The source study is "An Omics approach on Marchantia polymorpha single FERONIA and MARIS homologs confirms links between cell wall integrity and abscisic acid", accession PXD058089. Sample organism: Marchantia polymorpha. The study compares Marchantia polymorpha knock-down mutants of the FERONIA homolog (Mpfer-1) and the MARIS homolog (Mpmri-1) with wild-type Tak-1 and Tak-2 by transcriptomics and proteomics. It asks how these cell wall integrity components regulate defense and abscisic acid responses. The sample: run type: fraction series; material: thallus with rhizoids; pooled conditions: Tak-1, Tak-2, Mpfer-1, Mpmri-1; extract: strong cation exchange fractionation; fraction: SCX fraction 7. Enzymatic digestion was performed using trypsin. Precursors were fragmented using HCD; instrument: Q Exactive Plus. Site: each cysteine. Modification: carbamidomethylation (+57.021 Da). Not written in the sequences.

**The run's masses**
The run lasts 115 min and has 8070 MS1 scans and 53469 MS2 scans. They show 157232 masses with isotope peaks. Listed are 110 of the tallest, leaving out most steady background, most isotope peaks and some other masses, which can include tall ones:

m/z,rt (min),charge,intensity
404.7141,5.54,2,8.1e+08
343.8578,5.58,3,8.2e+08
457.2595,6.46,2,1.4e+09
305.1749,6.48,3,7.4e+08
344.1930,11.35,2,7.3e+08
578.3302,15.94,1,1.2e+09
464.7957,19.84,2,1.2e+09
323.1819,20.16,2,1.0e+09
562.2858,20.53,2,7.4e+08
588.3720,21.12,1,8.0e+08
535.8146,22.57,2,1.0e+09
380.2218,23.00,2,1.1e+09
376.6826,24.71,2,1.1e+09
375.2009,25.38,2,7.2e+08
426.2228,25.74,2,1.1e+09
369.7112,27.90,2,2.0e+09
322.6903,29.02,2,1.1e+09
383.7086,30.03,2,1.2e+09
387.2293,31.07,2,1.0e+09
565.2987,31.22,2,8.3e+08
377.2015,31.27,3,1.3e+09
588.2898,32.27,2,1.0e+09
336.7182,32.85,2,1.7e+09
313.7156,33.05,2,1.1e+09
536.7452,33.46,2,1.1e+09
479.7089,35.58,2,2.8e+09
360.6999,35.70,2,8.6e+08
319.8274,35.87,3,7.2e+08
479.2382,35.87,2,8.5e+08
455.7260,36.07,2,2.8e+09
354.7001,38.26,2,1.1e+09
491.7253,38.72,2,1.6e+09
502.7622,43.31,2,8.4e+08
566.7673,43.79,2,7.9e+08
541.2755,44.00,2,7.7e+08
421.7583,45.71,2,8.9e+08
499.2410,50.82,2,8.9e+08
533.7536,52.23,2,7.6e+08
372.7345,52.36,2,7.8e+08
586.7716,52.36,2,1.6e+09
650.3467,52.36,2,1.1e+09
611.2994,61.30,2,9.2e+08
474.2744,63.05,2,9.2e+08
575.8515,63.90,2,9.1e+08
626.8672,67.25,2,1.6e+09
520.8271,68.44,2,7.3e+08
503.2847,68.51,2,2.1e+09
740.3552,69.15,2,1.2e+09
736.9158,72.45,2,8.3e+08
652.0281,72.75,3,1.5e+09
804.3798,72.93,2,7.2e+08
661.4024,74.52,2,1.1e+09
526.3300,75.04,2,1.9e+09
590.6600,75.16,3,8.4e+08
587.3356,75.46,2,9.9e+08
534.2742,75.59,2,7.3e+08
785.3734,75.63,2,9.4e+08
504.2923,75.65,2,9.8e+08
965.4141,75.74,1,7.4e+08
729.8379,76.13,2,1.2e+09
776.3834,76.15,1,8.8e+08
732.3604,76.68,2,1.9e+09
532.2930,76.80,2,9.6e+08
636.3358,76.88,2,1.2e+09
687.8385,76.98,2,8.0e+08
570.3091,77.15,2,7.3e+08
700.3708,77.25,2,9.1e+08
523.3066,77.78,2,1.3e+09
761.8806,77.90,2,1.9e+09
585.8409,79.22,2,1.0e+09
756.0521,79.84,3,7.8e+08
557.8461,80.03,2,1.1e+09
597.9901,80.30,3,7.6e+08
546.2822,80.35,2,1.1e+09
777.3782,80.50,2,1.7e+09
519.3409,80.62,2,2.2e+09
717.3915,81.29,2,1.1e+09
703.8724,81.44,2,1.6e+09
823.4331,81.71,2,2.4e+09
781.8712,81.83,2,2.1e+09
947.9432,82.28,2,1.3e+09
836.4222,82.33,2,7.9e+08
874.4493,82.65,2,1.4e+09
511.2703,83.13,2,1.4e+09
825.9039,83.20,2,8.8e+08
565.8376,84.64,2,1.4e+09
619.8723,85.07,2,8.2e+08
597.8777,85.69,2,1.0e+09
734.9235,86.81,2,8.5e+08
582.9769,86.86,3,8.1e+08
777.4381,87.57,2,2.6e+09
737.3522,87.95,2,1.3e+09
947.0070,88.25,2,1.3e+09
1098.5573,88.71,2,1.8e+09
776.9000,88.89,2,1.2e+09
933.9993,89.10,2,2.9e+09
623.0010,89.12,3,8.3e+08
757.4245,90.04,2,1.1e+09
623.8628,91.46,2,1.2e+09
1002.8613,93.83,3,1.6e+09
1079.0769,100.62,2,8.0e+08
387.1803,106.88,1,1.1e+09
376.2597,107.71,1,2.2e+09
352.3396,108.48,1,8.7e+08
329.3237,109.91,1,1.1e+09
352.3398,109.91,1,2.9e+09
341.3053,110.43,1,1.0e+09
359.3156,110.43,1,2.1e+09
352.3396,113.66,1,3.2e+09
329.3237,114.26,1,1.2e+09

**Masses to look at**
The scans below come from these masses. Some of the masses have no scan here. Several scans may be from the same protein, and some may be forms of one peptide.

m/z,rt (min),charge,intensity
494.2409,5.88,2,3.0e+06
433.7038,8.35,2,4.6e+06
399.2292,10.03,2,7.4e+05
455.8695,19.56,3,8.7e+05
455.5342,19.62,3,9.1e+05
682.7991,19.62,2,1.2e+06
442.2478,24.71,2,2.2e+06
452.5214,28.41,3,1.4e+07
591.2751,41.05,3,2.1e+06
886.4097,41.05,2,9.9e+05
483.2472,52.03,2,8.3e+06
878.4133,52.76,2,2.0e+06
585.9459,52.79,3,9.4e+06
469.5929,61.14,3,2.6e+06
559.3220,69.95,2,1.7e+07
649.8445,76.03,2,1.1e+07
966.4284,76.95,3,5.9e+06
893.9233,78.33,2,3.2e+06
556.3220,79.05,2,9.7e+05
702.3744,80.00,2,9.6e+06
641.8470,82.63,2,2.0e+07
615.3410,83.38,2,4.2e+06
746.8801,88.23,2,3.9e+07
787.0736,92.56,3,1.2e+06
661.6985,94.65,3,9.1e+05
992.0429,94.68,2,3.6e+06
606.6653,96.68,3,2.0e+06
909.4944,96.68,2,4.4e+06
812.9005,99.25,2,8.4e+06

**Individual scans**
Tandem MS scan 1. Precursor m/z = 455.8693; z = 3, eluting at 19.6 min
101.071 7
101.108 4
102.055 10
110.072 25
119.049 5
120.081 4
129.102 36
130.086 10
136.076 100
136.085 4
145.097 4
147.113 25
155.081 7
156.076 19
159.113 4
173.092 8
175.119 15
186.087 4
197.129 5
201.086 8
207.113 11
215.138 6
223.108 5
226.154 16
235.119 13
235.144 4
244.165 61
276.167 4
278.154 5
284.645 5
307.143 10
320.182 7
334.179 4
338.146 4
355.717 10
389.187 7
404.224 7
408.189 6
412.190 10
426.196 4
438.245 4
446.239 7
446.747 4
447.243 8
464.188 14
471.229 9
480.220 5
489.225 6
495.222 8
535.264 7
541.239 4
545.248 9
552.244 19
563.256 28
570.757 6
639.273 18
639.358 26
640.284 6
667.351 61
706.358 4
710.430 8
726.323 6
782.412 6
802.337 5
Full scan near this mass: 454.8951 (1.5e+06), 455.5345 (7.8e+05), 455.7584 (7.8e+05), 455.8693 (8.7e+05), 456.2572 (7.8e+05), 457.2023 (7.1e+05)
Peptide: HPGDGVYSGSTCK selected as M+1
Confidence: 0.99
Lower-ranked matches: none in contention
Peaks accounted for:
101.108  K immonium
110.072  H immonium
129.102  y1-H2O
130.086  y1-NH3
136.076  Y immonium
147.113  y1
235.119  b2
307.143  y2
408.189  y3
426.196  internal-PGDGV
464.188  b5
495.222  y4
535.264  a6
545.248  b6-H2O
552.244  y5
563.256  b6
639.273  y6
726.323  b7
802.337  y7

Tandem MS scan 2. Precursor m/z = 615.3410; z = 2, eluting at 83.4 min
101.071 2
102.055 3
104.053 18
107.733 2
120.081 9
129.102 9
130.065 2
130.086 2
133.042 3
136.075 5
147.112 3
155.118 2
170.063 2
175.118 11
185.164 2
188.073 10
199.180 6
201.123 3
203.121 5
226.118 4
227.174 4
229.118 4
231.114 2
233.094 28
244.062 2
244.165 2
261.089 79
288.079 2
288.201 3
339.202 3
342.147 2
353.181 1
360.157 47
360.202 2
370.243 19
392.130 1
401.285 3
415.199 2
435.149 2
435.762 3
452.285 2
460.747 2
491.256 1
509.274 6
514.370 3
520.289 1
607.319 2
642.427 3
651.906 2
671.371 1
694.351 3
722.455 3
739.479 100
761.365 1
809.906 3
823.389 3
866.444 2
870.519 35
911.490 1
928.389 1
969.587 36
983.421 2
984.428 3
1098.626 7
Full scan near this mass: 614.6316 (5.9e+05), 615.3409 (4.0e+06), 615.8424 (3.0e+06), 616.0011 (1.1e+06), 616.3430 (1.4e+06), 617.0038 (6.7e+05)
Peptide: MEVMPQLIIR
Confidence: 0.99
Lower-ranked matches: none in contention
Peaks accounted for:
101.071  Q immonium
102.055  E immonium
104.053  M immonium
175.118  y1
199.180  internal-LI-CO
201.123  internal-EV-CO
203.121  internal-VM-CO
226.118  internal-PQ
227.174  internal-LI
229.118  internal-EV
231.114  internal-VM
233.094  a2
261.089  b2
288.201  y2
339.202  internal-PQL
342.147  b3-H2O
360.157  b3
370.243  y6(2+)
401.285  y3
435.762  y7(2+)
452.285  internal-PQLI
514.370  y4
642.427  y5
722.455  y6-NH3
739.479  y6
870.519  y7
969.587  y8
1098.626  y9

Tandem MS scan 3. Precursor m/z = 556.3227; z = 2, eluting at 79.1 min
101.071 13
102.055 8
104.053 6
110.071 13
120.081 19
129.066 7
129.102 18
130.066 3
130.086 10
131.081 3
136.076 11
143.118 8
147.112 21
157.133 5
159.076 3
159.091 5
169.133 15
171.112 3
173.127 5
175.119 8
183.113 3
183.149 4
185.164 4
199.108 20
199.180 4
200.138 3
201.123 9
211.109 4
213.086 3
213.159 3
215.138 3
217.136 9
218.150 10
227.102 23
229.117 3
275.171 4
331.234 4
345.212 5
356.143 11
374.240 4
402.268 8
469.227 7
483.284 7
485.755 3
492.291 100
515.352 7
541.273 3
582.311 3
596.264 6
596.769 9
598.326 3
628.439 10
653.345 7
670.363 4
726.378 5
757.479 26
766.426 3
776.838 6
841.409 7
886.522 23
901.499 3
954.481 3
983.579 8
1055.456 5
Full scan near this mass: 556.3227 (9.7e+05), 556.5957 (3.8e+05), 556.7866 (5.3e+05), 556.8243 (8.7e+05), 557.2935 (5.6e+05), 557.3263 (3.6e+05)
Peptide: GAPEEILALAK
Confidence: 0.99
Lower-ranked matches: none in contention
Peaks accounted for:
101.071  a2
102.055  E immonium
129.066  b2
129.102  y1-H2O
130.086  y1-NH3
147.112  y1
199.108  internal-PE-CO
200.138  y2-H2O
201.123  y2-NH3
218.150  y2
227.102  internal-PE
331.234  y3
356.143  internal-PEE
402.268  y4
469.227  internal-PEEI
483.284  y9-H2O(2+)
492.291  y9(2+)
515.352  y5
582.311  internal-PEEIL
628.439  y6
653.345  internal-PEEILA
757.479  y7
886.522  y8
983.579  y9

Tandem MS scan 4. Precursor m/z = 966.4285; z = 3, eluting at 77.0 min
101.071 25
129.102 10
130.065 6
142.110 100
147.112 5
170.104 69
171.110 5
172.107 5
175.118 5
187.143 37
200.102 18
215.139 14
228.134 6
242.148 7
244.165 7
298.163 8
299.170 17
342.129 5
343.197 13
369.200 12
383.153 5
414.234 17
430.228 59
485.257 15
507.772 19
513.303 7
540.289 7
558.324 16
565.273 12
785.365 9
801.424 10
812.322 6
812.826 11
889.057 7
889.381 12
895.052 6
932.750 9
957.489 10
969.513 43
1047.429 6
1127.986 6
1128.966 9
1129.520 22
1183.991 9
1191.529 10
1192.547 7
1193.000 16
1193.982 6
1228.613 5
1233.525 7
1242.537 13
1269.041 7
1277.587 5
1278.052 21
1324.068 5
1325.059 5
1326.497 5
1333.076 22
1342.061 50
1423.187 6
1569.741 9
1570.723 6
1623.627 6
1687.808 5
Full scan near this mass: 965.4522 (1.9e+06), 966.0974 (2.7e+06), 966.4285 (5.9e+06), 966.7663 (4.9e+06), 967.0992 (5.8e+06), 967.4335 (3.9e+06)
Peptide: unidentified

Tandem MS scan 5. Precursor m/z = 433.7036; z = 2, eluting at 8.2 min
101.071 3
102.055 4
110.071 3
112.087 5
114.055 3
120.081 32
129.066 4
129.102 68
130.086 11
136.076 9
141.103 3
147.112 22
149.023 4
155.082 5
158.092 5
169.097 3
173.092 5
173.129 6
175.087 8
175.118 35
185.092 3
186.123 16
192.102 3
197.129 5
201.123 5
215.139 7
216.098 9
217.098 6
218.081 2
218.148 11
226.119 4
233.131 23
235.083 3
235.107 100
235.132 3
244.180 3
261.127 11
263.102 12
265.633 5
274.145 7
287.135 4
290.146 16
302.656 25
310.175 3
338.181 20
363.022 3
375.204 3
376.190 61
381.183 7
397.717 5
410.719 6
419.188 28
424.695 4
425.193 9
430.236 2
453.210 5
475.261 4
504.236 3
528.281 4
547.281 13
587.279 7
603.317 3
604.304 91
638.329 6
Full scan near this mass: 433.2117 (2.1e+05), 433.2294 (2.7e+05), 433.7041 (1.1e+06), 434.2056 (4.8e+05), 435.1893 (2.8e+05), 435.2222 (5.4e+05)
Peptide: DFGKEDR
Confidence: 0.99
Lower-ranked matches: none in contention
Peaks accounted for:
102.055  E immonium
112.087  R-NH3 immonium
120.081  F immonium
158.092  y1-NH3
175.118  y1
186.123  internal-GK
216.098  b4-NH3(2+)
235.107  a2
263.102  b2
265.633  y4-NH3(2+)
274.145  y4(2+)
290.146  y2
302.656  y5(2+)
376.190  y6(2+)
419.188  y3
424.695  prec-H2O(2+)
425.193  prec-NH3(2+)
547.281  y4
587.279  y5-NH3
604.304  y5

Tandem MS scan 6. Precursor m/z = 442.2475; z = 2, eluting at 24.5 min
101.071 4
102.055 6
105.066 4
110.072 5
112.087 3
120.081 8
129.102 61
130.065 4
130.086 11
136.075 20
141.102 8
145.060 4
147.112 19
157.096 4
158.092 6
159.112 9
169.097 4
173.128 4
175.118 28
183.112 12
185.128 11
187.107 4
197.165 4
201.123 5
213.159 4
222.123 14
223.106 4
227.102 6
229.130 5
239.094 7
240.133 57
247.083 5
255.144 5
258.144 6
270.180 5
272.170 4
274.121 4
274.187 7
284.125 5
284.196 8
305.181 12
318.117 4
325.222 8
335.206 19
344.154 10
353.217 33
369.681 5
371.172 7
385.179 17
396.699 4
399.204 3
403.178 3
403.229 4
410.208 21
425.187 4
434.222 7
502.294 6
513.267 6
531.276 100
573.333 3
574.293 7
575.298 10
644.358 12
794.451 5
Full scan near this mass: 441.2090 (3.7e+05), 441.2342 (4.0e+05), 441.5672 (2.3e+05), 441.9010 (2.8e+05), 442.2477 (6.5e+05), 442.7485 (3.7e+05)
Peptide: [-17.0265]-QKIPEGTK
Confidence: 0.99
Lower-ranked matches: none in contention
Peaks accounted for:
101.071  Q immonium
102.055  E immonium
129.102  y1-H2O
130.086  y1-NH3
147.112  y1
222.123  b2-H2O
223.106  b2-NH3
227.102  internal-PE
240.133  b2
284.125  internal-PEG
305.181  y3
325.222  a3
335.206  b3-H2O
353.217  b3
434.222  y4
513.267  y5-H2O
531.276  y5
644.358  y6

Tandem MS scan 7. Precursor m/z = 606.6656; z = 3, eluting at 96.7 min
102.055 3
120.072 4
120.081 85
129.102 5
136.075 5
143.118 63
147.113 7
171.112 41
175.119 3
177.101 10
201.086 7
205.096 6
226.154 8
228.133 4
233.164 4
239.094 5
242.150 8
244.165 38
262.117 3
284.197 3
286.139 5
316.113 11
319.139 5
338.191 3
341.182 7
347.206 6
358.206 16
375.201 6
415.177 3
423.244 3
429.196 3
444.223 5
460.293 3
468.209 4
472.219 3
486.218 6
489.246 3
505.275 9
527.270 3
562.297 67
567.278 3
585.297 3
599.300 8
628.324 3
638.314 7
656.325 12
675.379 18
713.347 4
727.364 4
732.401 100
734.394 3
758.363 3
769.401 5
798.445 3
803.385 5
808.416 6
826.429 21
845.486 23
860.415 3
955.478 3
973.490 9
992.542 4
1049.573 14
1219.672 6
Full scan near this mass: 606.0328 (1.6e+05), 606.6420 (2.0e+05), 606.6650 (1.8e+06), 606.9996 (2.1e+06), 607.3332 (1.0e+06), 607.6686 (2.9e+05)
Peptide: AVAEDLGLGFLGIGFNPK
Confidence: 0.99
Lower-ranked matches: none in contention
Peaks accounted for:
102.055  E immonium
120.081  F immonium
129.102  y1-H2O
143.118  a2
147.113  y1
171.112  b2
177.101  internal-GF-CO
201.086  internal-AE
205.096  internal-GF
226.154  y2-H2O
228.133  internal-GLG
242.150  b3
244.165  y2
262.117  internal-FN
284.197  internal-LGL
286.139  internal-DLG
316.113  internal-AED
319.139  internal-GFN
338.191  y6(2+)
341.182  y3-NH3
358.206  y3
375.201  internal-GLGF
415.177  internal-VAED
423.244  y8(2+)
429.196  internal-AEDL
468.209  b5-H2O
486.218  b5
505.275  y4
562.297  y5
599.300  b6
628.324  a7
638.314  b7-H2O
656.325  b7
675.379  y6
732.401  y7
769.401  b8
808.416  b9-H2O
826.429  b9
845.486  y8
955.478  b10-H2O
973.490  b10
992.542  y9
1049.573  y10
1219.672  y12

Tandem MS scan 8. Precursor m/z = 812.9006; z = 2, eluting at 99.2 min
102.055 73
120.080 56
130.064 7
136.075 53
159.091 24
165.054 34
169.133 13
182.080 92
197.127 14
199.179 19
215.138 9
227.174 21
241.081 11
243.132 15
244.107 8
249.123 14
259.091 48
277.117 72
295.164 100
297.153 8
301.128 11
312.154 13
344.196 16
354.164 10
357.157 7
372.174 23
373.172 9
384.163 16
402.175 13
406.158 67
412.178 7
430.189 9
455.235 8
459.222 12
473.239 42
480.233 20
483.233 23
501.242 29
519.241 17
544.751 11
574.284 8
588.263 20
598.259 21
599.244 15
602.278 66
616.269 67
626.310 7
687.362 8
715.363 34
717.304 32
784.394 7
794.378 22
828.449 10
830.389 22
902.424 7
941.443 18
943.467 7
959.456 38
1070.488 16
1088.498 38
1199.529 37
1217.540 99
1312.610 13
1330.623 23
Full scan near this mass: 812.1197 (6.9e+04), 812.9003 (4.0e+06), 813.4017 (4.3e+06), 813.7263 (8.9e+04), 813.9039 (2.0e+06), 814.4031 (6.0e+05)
Peptide: WGGTVDPVFEELLY
Confidence: 0.90
Lower-ranked matches: GWGTVDPVFEELLY (0.10)
These differ by one swap of neighbours.
Peaks accounted for, assuming the first:
102.055  E immonium
120.080  F immonium
136.075  Y immonium
159.091  W immonium
169.133  internal-PV-CO
182.080  y1
197.127  internal-PV
199.179  internal-LL-CO
215.138  internal-EL-CO
227.174  internal-LL
241.081  internal-EE-H2O
243.132  internal-EL
244.107  b2
249.123  internal-FE-CO
259.091  internal-EE
277.117  internal-FE
295.164  y2
301.128  b3
312.154  internal-VDP
344.196  internal-PVF
354.164  internal-EEL-H2O
372.174  internal-EEL
373.172  internal-GTVD
384.163  b4-H2O
402.175  b4
406.158  internal-FEE
459.222  internal-DPVF
473.239  internal-PVFE
483.233  b5-H2O
501.242  b5
519.241  internal-FEEL
598.259  b6-H2O
602.278  internal-PVFEE
616.269  b6
715.363  internal-PVFEEL
794.378  b8-H2O
941.443  b9-H2O
959.456  b9
1070.488  b10-H2O
1088.498  b10
1199.529  b11-H2O
1217.540  b11
1312.610  b12-H2O
1330.623  b12

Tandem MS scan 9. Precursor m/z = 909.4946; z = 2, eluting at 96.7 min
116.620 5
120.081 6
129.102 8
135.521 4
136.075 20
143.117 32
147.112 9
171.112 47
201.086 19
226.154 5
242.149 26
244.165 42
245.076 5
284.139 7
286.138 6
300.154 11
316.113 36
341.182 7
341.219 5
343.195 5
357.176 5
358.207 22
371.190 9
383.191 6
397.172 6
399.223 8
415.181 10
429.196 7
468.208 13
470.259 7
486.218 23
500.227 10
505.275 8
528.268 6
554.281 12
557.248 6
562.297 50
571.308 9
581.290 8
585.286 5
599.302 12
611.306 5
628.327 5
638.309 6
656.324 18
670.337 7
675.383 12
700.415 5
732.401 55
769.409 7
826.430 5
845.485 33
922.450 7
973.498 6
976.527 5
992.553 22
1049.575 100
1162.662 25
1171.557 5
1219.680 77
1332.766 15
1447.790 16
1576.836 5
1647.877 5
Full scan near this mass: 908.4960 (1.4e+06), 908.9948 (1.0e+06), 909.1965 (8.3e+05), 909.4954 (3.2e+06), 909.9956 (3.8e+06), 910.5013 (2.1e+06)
The same neutral mass as scan 7, at another charge and at about the same time. Recurring here: that scan's y4, y5, y6, y7, y8, y9, y10 and y12.
Peptide: AVAEDLGLGFLGIGFNPK
Confidence: 0.99
Lower-ranked matches: none in contention
Peaks accounted for:
120.081  F immonium
129.102  y1-H2O
143.117  a2
147.112  y1
171.112  b2
201.086  internal-AE
226.154  y2-H2O
242.149  b3
244.165  y2
245.076  internal-ED
286.138  internal-DLG
300.154  internal-VAE
316.113  internal-AED
341.182  y3-NH3
341.219  internal-LGLG
343.195  a4
358.207  y3
371.190  b4
399.223  internal-DLGL
415.181  internal-VAED
429.196  internal-AEDL
468.208  b5-H2O
486.218  b5
505.275  y4
562.297  y5
571.308  a6
581.290  b6-H2O
599.302  b6
628.327  a7
638.309  b7-H2O
656.324  b7
675.383  y6
732.401  y7
769.409  b8
826.430  b9
845.485  y8
973.498  b10
992.553  y9
1049.575  y10
1162.662  y11
1219.680  y12
1332.766  y13
1447.790  y14
1576.836  y15
1647.877  y16

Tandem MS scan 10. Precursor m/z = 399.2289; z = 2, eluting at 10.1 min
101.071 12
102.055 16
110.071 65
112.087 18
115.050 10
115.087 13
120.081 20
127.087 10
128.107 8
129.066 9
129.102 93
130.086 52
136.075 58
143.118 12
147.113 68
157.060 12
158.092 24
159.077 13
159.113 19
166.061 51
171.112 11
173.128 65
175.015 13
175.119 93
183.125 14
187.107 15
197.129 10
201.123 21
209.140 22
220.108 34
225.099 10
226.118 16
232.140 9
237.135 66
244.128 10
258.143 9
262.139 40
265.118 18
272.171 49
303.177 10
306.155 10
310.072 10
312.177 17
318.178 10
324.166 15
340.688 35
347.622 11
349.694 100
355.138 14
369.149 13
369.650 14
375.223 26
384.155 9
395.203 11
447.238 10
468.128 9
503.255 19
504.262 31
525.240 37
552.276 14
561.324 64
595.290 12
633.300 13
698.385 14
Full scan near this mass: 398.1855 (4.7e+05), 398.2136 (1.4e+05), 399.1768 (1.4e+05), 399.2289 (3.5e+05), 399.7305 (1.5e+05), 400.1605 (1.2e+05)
Peptide: VHSVIDK
Confidence: 0.99
Lower-ranked matches: none in contention
Peaks accounted for:
110.071  H immonium
129.102  y1-H2O
130.086  y1-NH3
147.113  y1
209.140  a2
237.135  b2
244.128  y2-H2O
262.139  y2
306.155  b3-H2O
324.166  b3
340.688  y6-H2O(2+)
349.694  y6(2+)
375.223  y3
561.324  y5
698.385  y6

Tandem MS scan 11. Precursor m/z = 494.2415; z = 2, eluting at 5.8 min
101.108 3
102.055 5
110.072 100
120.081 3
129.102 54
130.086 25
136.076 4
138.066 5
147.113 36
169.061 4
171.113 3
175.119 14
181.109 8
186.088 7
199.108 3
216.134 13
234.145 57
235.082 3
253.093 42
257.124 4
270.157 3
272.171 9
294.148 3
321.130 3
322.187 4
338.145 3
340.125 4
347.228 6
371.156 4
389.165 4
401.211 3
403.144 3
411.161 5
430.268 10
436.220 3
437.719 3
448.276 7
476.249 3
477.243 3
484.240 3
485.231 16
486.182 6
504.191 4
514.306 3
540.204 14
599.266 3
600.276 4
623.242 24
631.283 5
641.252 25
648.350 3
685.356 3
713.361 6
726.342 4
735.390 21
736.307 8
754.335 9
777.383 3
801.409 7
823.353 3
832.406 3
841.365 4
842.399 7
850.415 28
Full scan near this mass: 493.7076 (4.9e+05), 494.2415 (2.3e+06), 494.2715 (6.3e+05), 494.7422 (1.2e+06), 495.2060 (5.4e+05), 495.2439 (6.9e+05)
Peptide: HDSAETISK
Confidence: 0.99
Lower-ranked matches: none in contention
Peaks accounted for:
101.108  K immonium
102.055  E immonium
110.072  H immonium
129.102  y1-H2O
130.086  y1-NH3
147.113  y1
216.134  y2-H2O
234.145  y2
235.082  b2-H2O
253.093  b2
321.130  b6(2+)
340.125  b3
347.228  y3
389.165  internal-SAET
403.144  internal-DSAE
411.161  b4
430.268  y4-H2O
448.276  y4
485.231  prec-H2O(2+)
540.204  b5
623.242  b6-H2O
641.252  b6
648.350  y6
726.342  a7
735.390  y7
754.335  b7
823.353  b8-H2O
832.406  y8-H2O
841.365  b8
850.415  y8

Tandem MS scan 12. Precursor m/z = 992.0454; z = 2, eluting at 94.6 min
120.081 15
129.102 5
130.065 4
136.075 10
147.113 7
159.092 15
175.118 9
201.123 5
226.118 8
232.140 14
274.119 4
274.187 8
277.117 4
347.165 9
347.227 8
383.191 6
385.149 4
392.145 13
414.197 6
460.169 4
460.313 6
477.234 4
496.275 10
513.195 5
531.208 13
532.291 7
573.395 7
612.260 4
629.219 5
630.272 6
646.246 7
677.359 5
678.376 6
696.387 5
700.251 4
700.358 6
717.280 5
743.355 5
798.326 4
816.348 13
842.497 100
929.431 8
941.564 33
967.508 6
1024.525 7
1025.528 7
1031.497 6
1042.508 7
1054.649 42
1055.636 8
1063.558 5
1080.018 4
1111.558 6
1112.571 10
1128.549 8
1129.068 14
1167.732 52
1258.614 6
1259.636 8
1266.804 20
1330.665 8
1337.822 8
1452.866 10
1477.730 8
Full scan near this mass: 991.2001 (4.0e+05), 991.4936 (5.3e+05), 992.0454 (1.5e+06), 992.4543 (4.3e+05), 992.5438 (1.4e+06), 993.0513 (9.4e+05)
Peptide: WSEQDAVILVPGDIISIK
Confidence: 0.99
Lower-ranked matches: none in contention
Peaks accounted for:
129.102  y1-H2O
147.113  y1
159.092  W immonium
201.123  internal-IS
274.119  b2
347.227  y3
383.191  internal-PGDI
385.149  b3-H2O
414.197  internal-QDAV
460.169  internal-SEQD
460.313  y4
496.275  internal-PGDII
573.395  y5
629.219  b5-NH3
646.246  b5
700.251  b6-NH3
717.280  b6
816.348  b7
842.497  y8
929.431  b8
941.564  y9
1042.508  b9
1054.649  y10
1167.732  y11
1266.804  y12
1337.822  y13
1452.866  y14

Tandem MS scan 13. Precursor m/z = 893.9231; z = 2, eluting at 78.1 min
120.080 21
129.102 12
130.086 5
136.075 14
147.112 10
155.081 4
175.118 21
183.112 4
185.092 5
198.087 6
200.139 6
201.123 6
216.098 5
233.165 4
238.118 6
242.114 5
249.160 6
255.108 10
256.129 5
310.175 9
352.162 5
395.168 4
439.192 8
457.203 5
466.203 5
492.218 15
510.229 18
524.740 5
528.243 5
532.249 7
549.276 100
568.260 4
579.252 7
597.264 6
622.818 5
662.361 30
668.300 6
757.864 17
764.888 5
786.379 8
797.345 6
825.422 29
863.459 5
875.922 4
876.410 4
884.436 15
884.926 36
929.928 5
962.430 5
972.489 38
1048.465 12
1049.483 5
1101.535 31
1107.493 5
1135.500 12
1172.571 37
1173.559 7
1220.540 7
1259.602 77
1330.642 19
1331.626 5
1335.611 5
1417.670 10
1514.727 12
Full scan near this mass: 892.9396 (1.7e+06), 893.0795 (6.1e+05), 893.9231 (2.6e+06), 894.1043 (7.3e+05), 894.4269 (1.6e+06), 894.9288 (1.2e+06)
Peptide: GGTGPSASAEFYLPNYR
Confidence: 0.99
Lower-ranked matches: none in contention
Peaks accounted for:
120.080  F immonium
136.075  Y immonium
155.081  internal-GP
175.118  y1
185.092  internal-PS
198.087  b3-H2O
216.098  b3
238.118  internal-TGP-H2O
242.114  internal-GPS
255.108  b4-H2O
256.129  internal-TGP
352.162  b5-H2O
439.192  b6-H2O
457.203  b6
510.229  b7-H2O
528.243  b7
532.249  y4-NH3
549.276  y4
597.264  b8-H2O
662.361  y5
668.300  b9-H2O
757.864  y13(2+)
786.379  y14(2+)
797.345  b10-H2O
825.422  y6
884.926  prec-H2O(2+)
972.489  y7
1101.535  y8
1172.571  y9
1259.602  y10
1330.642  y11
1335.611  b14
1417.670  y12
1514.727  y13

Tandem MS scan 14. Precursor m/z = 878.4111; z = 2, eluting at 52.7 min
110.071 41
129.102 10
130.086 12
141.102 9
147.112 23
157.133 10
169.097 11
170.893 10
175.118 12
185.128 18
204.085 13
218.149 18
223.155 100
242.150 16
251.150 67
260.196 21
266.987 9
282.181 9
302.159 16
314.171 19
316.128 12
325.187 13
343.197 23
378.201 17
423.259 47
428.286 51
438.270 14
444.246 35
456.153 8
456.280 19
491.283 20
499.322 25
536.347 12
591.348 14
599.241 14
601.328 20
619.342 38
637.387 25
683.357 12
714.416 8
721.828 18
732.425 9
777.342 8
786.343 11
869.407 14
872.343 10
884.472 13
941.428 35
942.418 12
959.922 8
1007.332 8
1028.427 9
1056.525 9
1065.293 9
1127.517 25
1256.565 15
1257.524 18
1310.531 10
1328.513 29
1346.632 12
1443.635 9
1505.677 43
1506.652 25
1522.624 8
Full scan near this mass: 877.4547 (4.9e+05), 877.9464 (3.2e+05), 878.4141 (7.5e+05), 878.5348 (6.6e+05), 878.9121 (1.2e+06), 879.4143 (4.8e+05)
Peptide: HICGMTGDGVNDAPALK
Confidence: 0.99
Lower-ranked matches: none in contention
Peaks accounted for:
110.071  H immonium
129.102  y1-H2O
130.086  y1-NH3
147.112  y1
223.155  a2
251.150  b2
260.196  y2
282.181  internal-PAL
428.286  y4
499.322  y5
599.241  b5
869.407  prec-H2O(2+)
872.343  b8
884.472  y9
1028.427  b10
1056.525  y11
1310.531  b13-H2O
1505.677  y15

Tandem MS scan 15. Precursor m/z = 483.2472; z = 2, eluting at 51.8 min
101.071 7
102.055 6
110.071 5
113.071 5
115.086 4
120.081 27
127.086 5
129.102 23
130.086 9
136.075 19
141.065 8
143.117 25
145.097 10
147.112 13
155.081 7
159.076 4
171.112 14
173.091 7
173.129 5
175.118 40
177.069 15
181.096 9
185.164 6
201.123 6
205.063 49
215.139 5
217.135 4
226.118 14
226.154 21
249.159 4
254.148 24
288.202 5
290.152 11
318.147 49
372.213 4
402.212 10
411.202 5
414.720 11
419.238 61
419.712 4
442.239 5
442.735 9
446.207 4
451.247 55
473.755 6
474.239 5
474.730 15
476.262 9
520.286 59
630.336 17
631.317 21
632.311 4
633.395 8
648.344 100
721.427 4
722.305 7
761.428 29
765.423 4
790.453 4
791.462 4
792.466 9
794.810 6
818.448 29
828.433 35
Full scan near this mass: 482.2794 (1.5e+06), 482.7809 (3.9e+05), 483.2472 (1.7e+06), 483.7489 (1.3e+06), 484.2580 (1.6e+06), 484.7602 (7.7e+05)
Peptide: M[+15.9949]GLQTPFR
Confidence: 0.99
Lower-ranked matches: none in contention
Peaks accounted for:
101.071  Q immonium
120.081  F immonium
141.065  b2-CH4SO
143.117  internal-GL-CO
171.112  internal-GL
175.118  y1
177.069  a2
205.063  b2
254.148  b3-CH4SO
290.152  a3
318.147  b3
372.213  y6-H2O(2+)
402.212  y3-NH3
419.238  y3
446.207  b4
451.247  prec-CH4SO(2+)
474.239  prec-H2O(2+)
474.730  prec-NH3(2+)
520.286  y4
630.336  y5-H2O
631.317  y5-NH3
648.344  y5
761.428  y6
818.448  y7

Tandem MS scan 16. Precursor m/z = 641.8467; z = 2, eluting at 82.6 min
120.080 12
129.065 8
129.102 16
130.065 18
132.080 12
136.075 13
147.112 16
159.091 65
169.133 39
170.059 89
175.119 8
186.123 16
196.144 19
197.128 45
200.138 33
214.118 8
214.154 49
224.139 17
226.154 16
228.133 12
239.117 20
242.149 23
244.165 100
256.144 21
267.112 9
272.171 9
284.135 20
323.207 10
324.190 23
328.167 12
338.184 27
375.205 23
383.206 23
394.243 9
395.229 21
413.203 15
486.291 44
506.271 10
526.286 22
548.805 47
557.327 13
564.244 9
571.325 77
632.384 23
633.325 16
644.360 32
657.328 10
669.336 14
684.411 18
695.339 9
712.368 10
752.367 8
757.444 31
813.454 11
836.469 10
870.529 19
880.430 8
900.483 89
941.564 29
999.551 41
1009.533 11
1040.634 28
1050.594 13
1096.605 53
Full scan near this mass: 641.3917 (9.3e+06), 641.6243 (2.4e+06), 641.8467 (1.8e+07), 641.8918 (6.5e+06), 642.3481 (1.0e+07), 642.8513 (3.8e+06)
Peptide: WPVSEIPVMPK
Confidence: 0.99
Lower-ranked matches: none in contention
Peaks accounted for:
129.102  y1-H2O
147.112  y1
159.091  W immonium
226.154  y2-H2O
244.165  y2
256.144  a2
284.135  b2
328.167  internal-PVM
375.205  y3
383.206  b3
413.203  internal-PVSE
526.286  internal-PVSEI
548.805  y10(2+)
571.325  y5
633.325  prec-NH3(2+)
684.411  y6
712.368  b6
813.454  y7
900.483  y8
999.551  y9
1096.605  y10
Looks chimeric with: QIVALLSAPLEK/2 at m/z 641.39, with b2 242.149, y4 486.291, y5 557.327, y6 644.360, y7 757.444, y8 870.529, y9 941.564, y10 1040.634

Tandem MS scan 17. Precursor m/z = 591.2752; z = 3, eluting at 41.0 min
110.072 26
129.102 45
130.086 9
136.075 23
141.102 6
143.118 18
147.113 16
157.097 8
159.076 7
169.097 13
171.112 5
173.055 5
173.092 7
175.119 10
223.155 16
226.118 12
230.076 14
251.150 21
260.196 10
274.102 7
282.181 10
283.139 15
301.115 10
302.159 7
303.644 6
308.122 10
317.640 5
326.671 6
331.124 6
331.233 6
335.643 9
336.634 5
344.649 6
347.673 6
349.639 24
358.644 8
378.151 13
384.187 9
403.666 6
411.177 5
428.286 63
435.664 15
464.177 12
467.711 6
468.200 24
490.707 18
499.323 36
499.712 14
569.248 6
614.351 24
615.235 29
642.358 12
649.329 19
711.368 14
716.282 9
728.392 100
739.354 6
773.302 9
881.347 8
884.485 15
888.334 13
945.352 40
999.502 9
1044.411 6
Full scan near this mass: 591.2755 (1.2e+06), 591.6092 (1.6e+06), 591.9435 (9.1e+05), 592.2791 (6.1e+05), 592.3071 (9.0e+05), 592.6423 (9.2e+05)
Relative to scan 14, the neutral mass is about 16.00 Da heavier. Recurring here: scan 14's b2, y1, y2, y4, y5 and y9. Shifted by that mass: scan 14's b5 to 615.235, b8 to 888.334, b10 to 1044.411.
Peptide: HICGM[+15.9949]TGDGVNDAPALK
Confidence: 0.99
Lower-ranked matches: none in contention
Peaks accounted for:
110.072  H immonium
129.102  y1-H2O
130.086  y1-NH3
141.102  internal-AP-CO
147.113  y1
157.097  internal-GV
159.076  internal-TG
169.097  internal-AP
173.055  internal-GD
223.155  a2
230.076  internal-ND
251.150  b2
260.196  y2
274.102  internal-TGD
282.181  internal-PAL
301.115  internal-NDA
308.122  b5(2+)
331.124  internal-TGDG
331.233  y3
349.639  b6-H2O(2+)
358.644  b6(2+)
378.151  b7-H2O(2+)
411.177  b3
428.286  y4
435.664  b8-H2O(2+)
464.177  b9-H2O(2+)
468.200  b4
499.323  y5
614.351  y6
615.235  b5
711.368  y7-NH3
716.282  b6
728.392  y7
773.302  b7
884.485  y9
888.334  b8
945.352  b9
999.502  y10
1044.411  b10

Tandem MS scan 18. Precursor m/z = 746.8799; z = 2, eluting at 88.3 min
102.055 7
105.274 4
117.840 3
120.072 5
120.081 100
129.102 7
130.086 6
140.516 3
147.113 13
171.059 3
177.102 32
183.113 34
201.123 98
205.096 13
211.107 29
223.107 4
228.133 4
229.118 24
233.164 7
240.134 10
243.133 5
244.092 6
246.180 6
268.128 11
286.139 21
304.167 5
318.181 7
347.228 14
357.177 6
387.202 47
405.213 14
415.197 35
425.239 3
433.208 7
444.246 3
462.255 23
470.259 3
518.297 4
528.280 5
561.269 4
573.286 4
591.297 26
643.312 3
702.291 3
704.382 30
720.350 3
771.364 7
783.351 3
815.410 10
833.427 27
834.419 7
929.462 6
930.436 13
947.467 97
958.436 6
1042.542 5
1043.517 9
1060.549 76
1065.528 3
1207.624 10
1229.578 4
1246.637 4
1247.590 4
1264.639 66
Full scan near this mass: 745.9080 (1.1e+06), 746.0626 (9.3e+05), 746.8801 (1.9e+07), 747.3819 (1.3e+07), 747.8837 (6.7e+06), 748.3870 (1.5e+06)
Peptide: EVGFLNELEDTVK
Confidence: 0.99
Lower-ranked matches: none in contention
Peaks accounted for:
102.055  a1
120.081  F immonium
129.102  y1-H2O
130.086  y1-NH3
147.113  y1
177.102  internal-GF-CO
201.123  a2
205.096  internal-GF
211.107  b2-H2O
228.133  internal-LN
229.118  b2
243.133  internal-EL
244.092  internal-NE
246.180  y2
268.128  b3-H2O
286.139  b3
304.167  internal-VGF
318.181  internal-GFL
347.228  y3
357.177  internal-LNE
405.213  a4
415.197  b4-H2O
433.208  b4
444.246  y4-H2O
462.255  y4
470.259  internal-LNEL
528.280  b5-H2O
573.286  y5-H2O
591.297  y5
643.312  b6-NH3
704.382  y6
771.364  b7-H2O
815.410  y7-H2O
833.427  y7
929.462  y8-H2O
930.436  y8-NH3
947.467  y8
1042.542  y9-H2O
1043.517  y9-NH3
1060.549  y9
1207.624  y10
1246.637  y11-H2O
1264.639  y11

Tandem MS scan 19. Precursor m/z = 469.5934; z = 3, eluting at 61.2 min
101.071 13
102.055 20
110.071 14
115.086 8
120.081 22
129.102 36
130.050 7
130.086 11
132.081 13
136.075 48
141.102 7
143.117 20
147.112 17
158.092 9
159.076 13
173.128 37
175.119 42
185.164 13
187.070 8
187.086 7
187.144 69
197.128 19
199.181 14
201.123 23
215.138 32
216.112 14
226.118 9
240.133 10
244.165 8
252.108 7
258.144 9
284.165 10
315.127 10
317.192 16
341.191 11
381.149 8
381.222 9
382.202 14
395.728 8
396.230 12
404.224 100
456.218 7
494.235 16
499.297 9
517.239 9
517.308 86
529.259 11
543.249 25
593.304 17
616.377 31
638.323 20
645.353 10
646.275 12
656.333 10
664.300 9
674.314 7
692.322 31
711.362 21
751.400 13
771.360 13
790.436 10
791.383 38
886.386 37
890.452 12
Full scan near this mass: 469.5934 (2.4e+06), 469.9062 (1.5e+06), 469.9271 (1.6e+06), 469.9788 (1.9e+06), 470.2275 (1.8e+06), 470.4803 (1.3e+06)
Peptide: GIDKDYVVLSAAR
Confidence: 0.99
Lower-ranked matches: none in contention
Peaks accounted for:
136.075  Y immonium
143.117  a2
158.092  y1-NH3
175.119  y1
258.144  a3
317.192  y3
404.224  y4
499.297  y5-H2O
517.308  y5
529.259  b5
616.377  y6
674.314  b6-H2O
692.322  b6
890.452  b8
Looks chimeric with: EKGGYEITIDDISDGHK/4 at m/z 469.98, with y1 147.112, y3 341.191, y4 456.218, y5 543.249, y6 656.333, y7 771.360, y8 886.386

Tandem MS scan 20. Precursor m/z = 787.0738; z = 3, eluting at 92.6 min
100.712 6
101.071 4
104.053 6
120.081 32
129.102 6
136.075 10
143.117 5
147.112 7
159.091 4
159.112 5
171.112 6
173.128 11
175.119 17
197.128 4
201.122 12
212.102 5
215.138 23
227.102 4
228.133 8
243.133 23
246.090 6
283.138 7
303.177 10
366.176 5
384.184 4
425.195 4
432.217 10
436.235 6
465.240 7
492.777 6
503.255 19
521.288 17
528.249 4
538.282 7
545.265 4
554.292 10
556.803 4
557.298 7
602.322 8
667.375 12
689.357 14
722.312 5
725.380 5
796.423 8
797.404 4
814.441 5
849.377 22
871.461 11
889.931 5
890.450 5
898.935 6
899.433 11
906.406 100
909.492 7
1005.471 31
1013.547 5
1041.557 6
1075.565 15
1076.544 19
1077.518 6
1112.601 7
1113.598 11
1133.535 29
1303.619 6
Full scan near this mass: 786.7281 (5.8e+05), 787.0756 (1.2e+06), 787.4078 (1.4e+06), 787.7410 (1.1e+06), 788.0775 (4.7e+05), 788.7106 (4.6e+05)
Peptide: IEPNATVAIFGLGAVGCSVAEGAR
Confidence: 0.99
Lower-ranked matches: none in contention
Peaks accounted for:
120.081  F immonium
143.117  internal-VA-CO
171.112  internal-VA
173.128  internal-TV-CO
175.119  y1
201.122  internal-TV
212.102  internal-PN
215.138  a2
227.102  internal-EP
228.133  internal-GLG
243.133  b2
283.138  internal-PNA
303.177  y3
384.184  internal-PNAT
425.195  y8(2+)
432.217  y4
503.255  y5
554.292  internal-PNATVA
602.322  y6
689.357  y7
725.380  b7
796.423  b8
849.377  y8
906.406  y9
909.492  b9
1005.471  y10
1113.598  b11
1133.535  y12
1303.619  y14

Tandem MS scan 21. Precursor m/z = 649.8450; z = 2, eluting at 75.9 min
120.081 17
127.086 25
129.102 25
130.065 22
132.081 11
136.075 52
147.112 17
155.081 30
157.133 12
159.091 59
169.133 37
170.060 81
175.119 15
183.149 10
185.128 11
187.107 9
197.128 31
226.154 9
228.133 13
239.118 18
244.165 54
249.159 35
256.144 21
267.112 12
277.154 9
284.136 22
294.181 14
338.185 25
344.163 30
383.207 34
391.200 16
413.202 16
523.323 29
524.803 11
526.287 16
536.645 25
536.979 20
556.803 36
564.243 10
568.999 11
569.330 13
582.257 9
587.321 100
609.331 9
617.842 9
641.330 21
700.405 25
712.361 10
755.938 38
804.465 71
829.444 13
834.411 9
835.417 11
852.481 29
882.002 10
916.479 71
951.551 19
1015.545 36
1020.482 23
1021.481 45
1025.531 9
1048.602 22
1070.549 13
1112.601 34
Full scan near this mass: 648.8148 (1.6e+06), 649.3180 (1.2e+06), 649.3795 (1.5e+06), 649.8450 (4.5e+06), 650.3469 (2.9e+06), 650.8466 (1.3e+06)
Compared with scan 16, this peptide measures about 16.00 Da heavier. The peaks in common include that scan's b2, b3, b6, y1 and y2. Moved by the same mass: scan 16's y3 to 391.200, y5 to 587.321, y6 to 700.405, y7 to 829.444, y8 to 916.479.
Peptide: WPVSEIPVM[+15.9949]PK
Confidence: 0.99
Lower-ranked matches: none in contention
Peaks accounted for:
129.102  y1-H2O
147.112  y1
159.091  W immonium
226.154  y2-H2O
244.165  y2
256.144  a2
284.136  b2
344.163  internal-PVM[+15.9949]
383.207  b3
391.200  y3
413.202  internal-PVSE
523.323  y5-CH4SO
524.803  y10-CH4SO(2+)
526.287  internal-PVSEI
556.803  y10(2+)
587.321  y5
617.842  prec-CH4SO(2+)
641.330  prec-NH3(2+)
700.405  y6
712.361  b6
829.444  y7
852.481  y8-CH4SO
916.479  y8
951.551  y9-CH4SO
1015.545  y9
1048.602  y10-CH4SO
1112.601  y10

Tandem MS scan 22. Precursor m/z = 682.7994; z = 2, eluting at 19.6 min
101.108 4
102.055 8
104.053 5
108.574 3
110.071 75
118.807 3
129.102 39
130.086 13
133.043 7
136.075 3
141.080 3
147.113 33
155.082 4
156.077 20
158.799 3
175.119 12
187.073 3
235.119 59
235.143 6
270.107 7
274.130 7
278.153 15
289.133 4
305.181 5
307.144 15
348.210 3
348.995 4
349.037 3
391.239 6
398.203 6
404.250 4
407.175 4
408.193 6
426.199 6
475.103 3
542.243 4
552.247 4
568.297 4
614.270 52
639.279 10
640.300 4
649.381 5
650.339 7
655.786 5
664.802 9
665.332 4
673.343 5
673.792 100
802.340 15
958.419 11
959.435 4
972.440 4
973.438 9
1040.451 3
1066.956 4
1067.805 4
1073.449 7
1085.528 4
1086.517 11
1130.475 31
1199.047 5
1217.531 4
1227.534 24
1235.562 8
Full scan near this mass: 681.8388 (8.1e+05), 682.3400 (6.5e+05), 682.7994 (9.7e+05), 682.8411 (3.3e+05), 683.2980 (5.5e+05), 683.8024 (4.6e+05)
Peptide: HPGDGVYSGSTCK
Confidence: 0.99
Lower-ranked matches: none in contention
Peaks accounted for:
101.108  K immonium
110.071  H immonium
129.102  y1-H2O
130.086  y1-NH3
133.043  C(cam) immonium
136.075  Y immonium
147.113  y1
155.082  internal-PG
235.119  b2
270.107  internal-PGD
274.130  b3-H2O
289.133  y2-H2O
307.144  y2
407.175  b4
408.193  y3
426.199  internal-PGDGV
552.247  y5
614.270  y12(2+)
639.279  y6
673.792  prec-H2O(2+)
802.340  y7
958.419  y9
1040.451  b11-H2O
1073.449  y10
1130.475  y11
1227.534  y12

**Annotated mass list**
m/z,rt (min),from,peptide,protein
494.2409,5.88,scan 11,HDSAETISK,a variant or close relative of Plasma membrane ATPase (A0A176VXJ0)
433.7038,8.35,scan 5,DFGKEDR,Plasma membrane ATPase (A0A176VXJ0) (or a close relative)
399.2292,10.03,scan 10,VHSVIDK,Plasma membrane ATPase (A0A176VXJ0)
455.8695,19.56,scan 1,HPGDGVYSGSTCK selected as M+1,a variant or close relative of Plasma membrane ATPase (A0A176VXJ0)
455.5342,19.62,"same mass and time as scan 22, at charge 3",HPGDGVYSGSTCK,a variant or close relative of Plasma membrane ATPase (A0A176VXJ0)
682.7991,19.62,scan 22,HPGDGVYSGSTCK,a variant or close relative of Plasma membrane ATPase (A0A176VXJ0)
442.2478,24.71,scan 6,[-17.0265]-QKIPEGTK,a variant or close relative of Plasma membrane ATPase (A0A176VXJ0)
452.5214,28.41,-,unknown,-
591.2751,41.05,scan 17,HICGM[+15.9949]TGDGVNDAPALK,Plasma membrane ATPase (A0A176VXJ0)
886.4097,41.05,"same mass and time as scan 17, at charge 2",HICGM[+15.9949]TGDGVNDAPALK,Plasma membrane ATPase (A0A176VXJ0)
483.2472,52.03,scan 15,M[+15.9949]GLQTPFR,glutamate--cysteine ligase (A0A176VUC1)
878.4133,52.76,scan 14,HICGMTGDGVNDAPALK,Plasma membrane ATPase (A0A176VXJ0)
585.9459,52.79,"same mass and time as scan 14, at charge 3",HICGMTGDGVNDAPALK,Plasma membrane ATPase (A0A176VXJ0)
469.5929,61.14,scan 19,GIDKDYVVLSAAR,a variant or close relative of Plasma membrane ATPase (A0A176VXJ0)
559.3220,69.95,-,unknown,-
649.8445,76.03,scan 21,WPVSEIPVM[+15.9949]PK,glutamate--cysteine ligase (A0A176VUC1)
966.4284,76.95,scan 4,unknown,-
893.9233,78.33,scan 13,GGTGPSASAEFYLPNYR,non-specific serine/threonine protein kinase (A0A176VF60)
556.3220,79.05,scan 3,GAPEEILALAK,a variant or close relative of Plasma membrane ATPase (A0A176VXJ0)
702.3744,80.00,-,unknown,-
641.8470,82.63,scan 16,WPVSEIPVMPK,glutamate--cysteine ligase (A0A176VUC1)
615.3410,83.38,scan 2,MEVMPQLIIR,Alcohol dehydrogenase 1 (A0A176VIF3)
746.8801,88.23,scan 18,EVGFLNELEDTVK,glutamate--cysteine ligase (A0A176VUC1)
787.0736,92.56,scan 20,IEPNATVAIFGLGAVGCSVAEGAR,Alcohol dehydrogenase 1 (A0A176VIF3)
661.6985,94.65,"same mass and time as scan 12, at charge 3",WSEQDAVILVPGDIISIK,Plasma membrane ATPase (A0A176VXJ0)
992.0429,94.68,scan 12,WSEQDAVILVPGDIISIK,Plasma membrane ATPase (A0A176VXJ0)
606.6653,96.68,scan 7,AVAEDLGLGFLGIGFNPK,glutamate--cysteine ligase (A0A176VUC1)
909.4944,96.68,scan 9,AVAEDLGLGFLGIGFNPK,glutamate--cysteine ligase (A0A176VUC1)
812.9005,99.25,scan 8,WGGTVDPVFEELLY,glutamate--cysteine ligase (A0A176VUC1)

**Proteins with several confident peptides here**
- Scans 1, 3, 5, 6, 10, 11, 12, 14, 17, 19 and 22: 9 peptides of Plasma membrane ATPase (AXG93_3856s1110, A0A176VXJ0) or of its close relatives.
- Scans 2 and 20: 2 peptides of Alcohol dehydrogenase 1 (AXG93_960s1330, A0A176VIF3). These scans cover residues 177-200 and 290-299 of its 341 residues.
- Scans 7, 8, 9, 15, 16, 18 and 21: 5 peptides of glutamate--cysteine ligase (AXG93_285s1330, A0A176VUC1). These scans cover residues 209-237, 458-465, 491-503 and 520-533 of its 533 residues.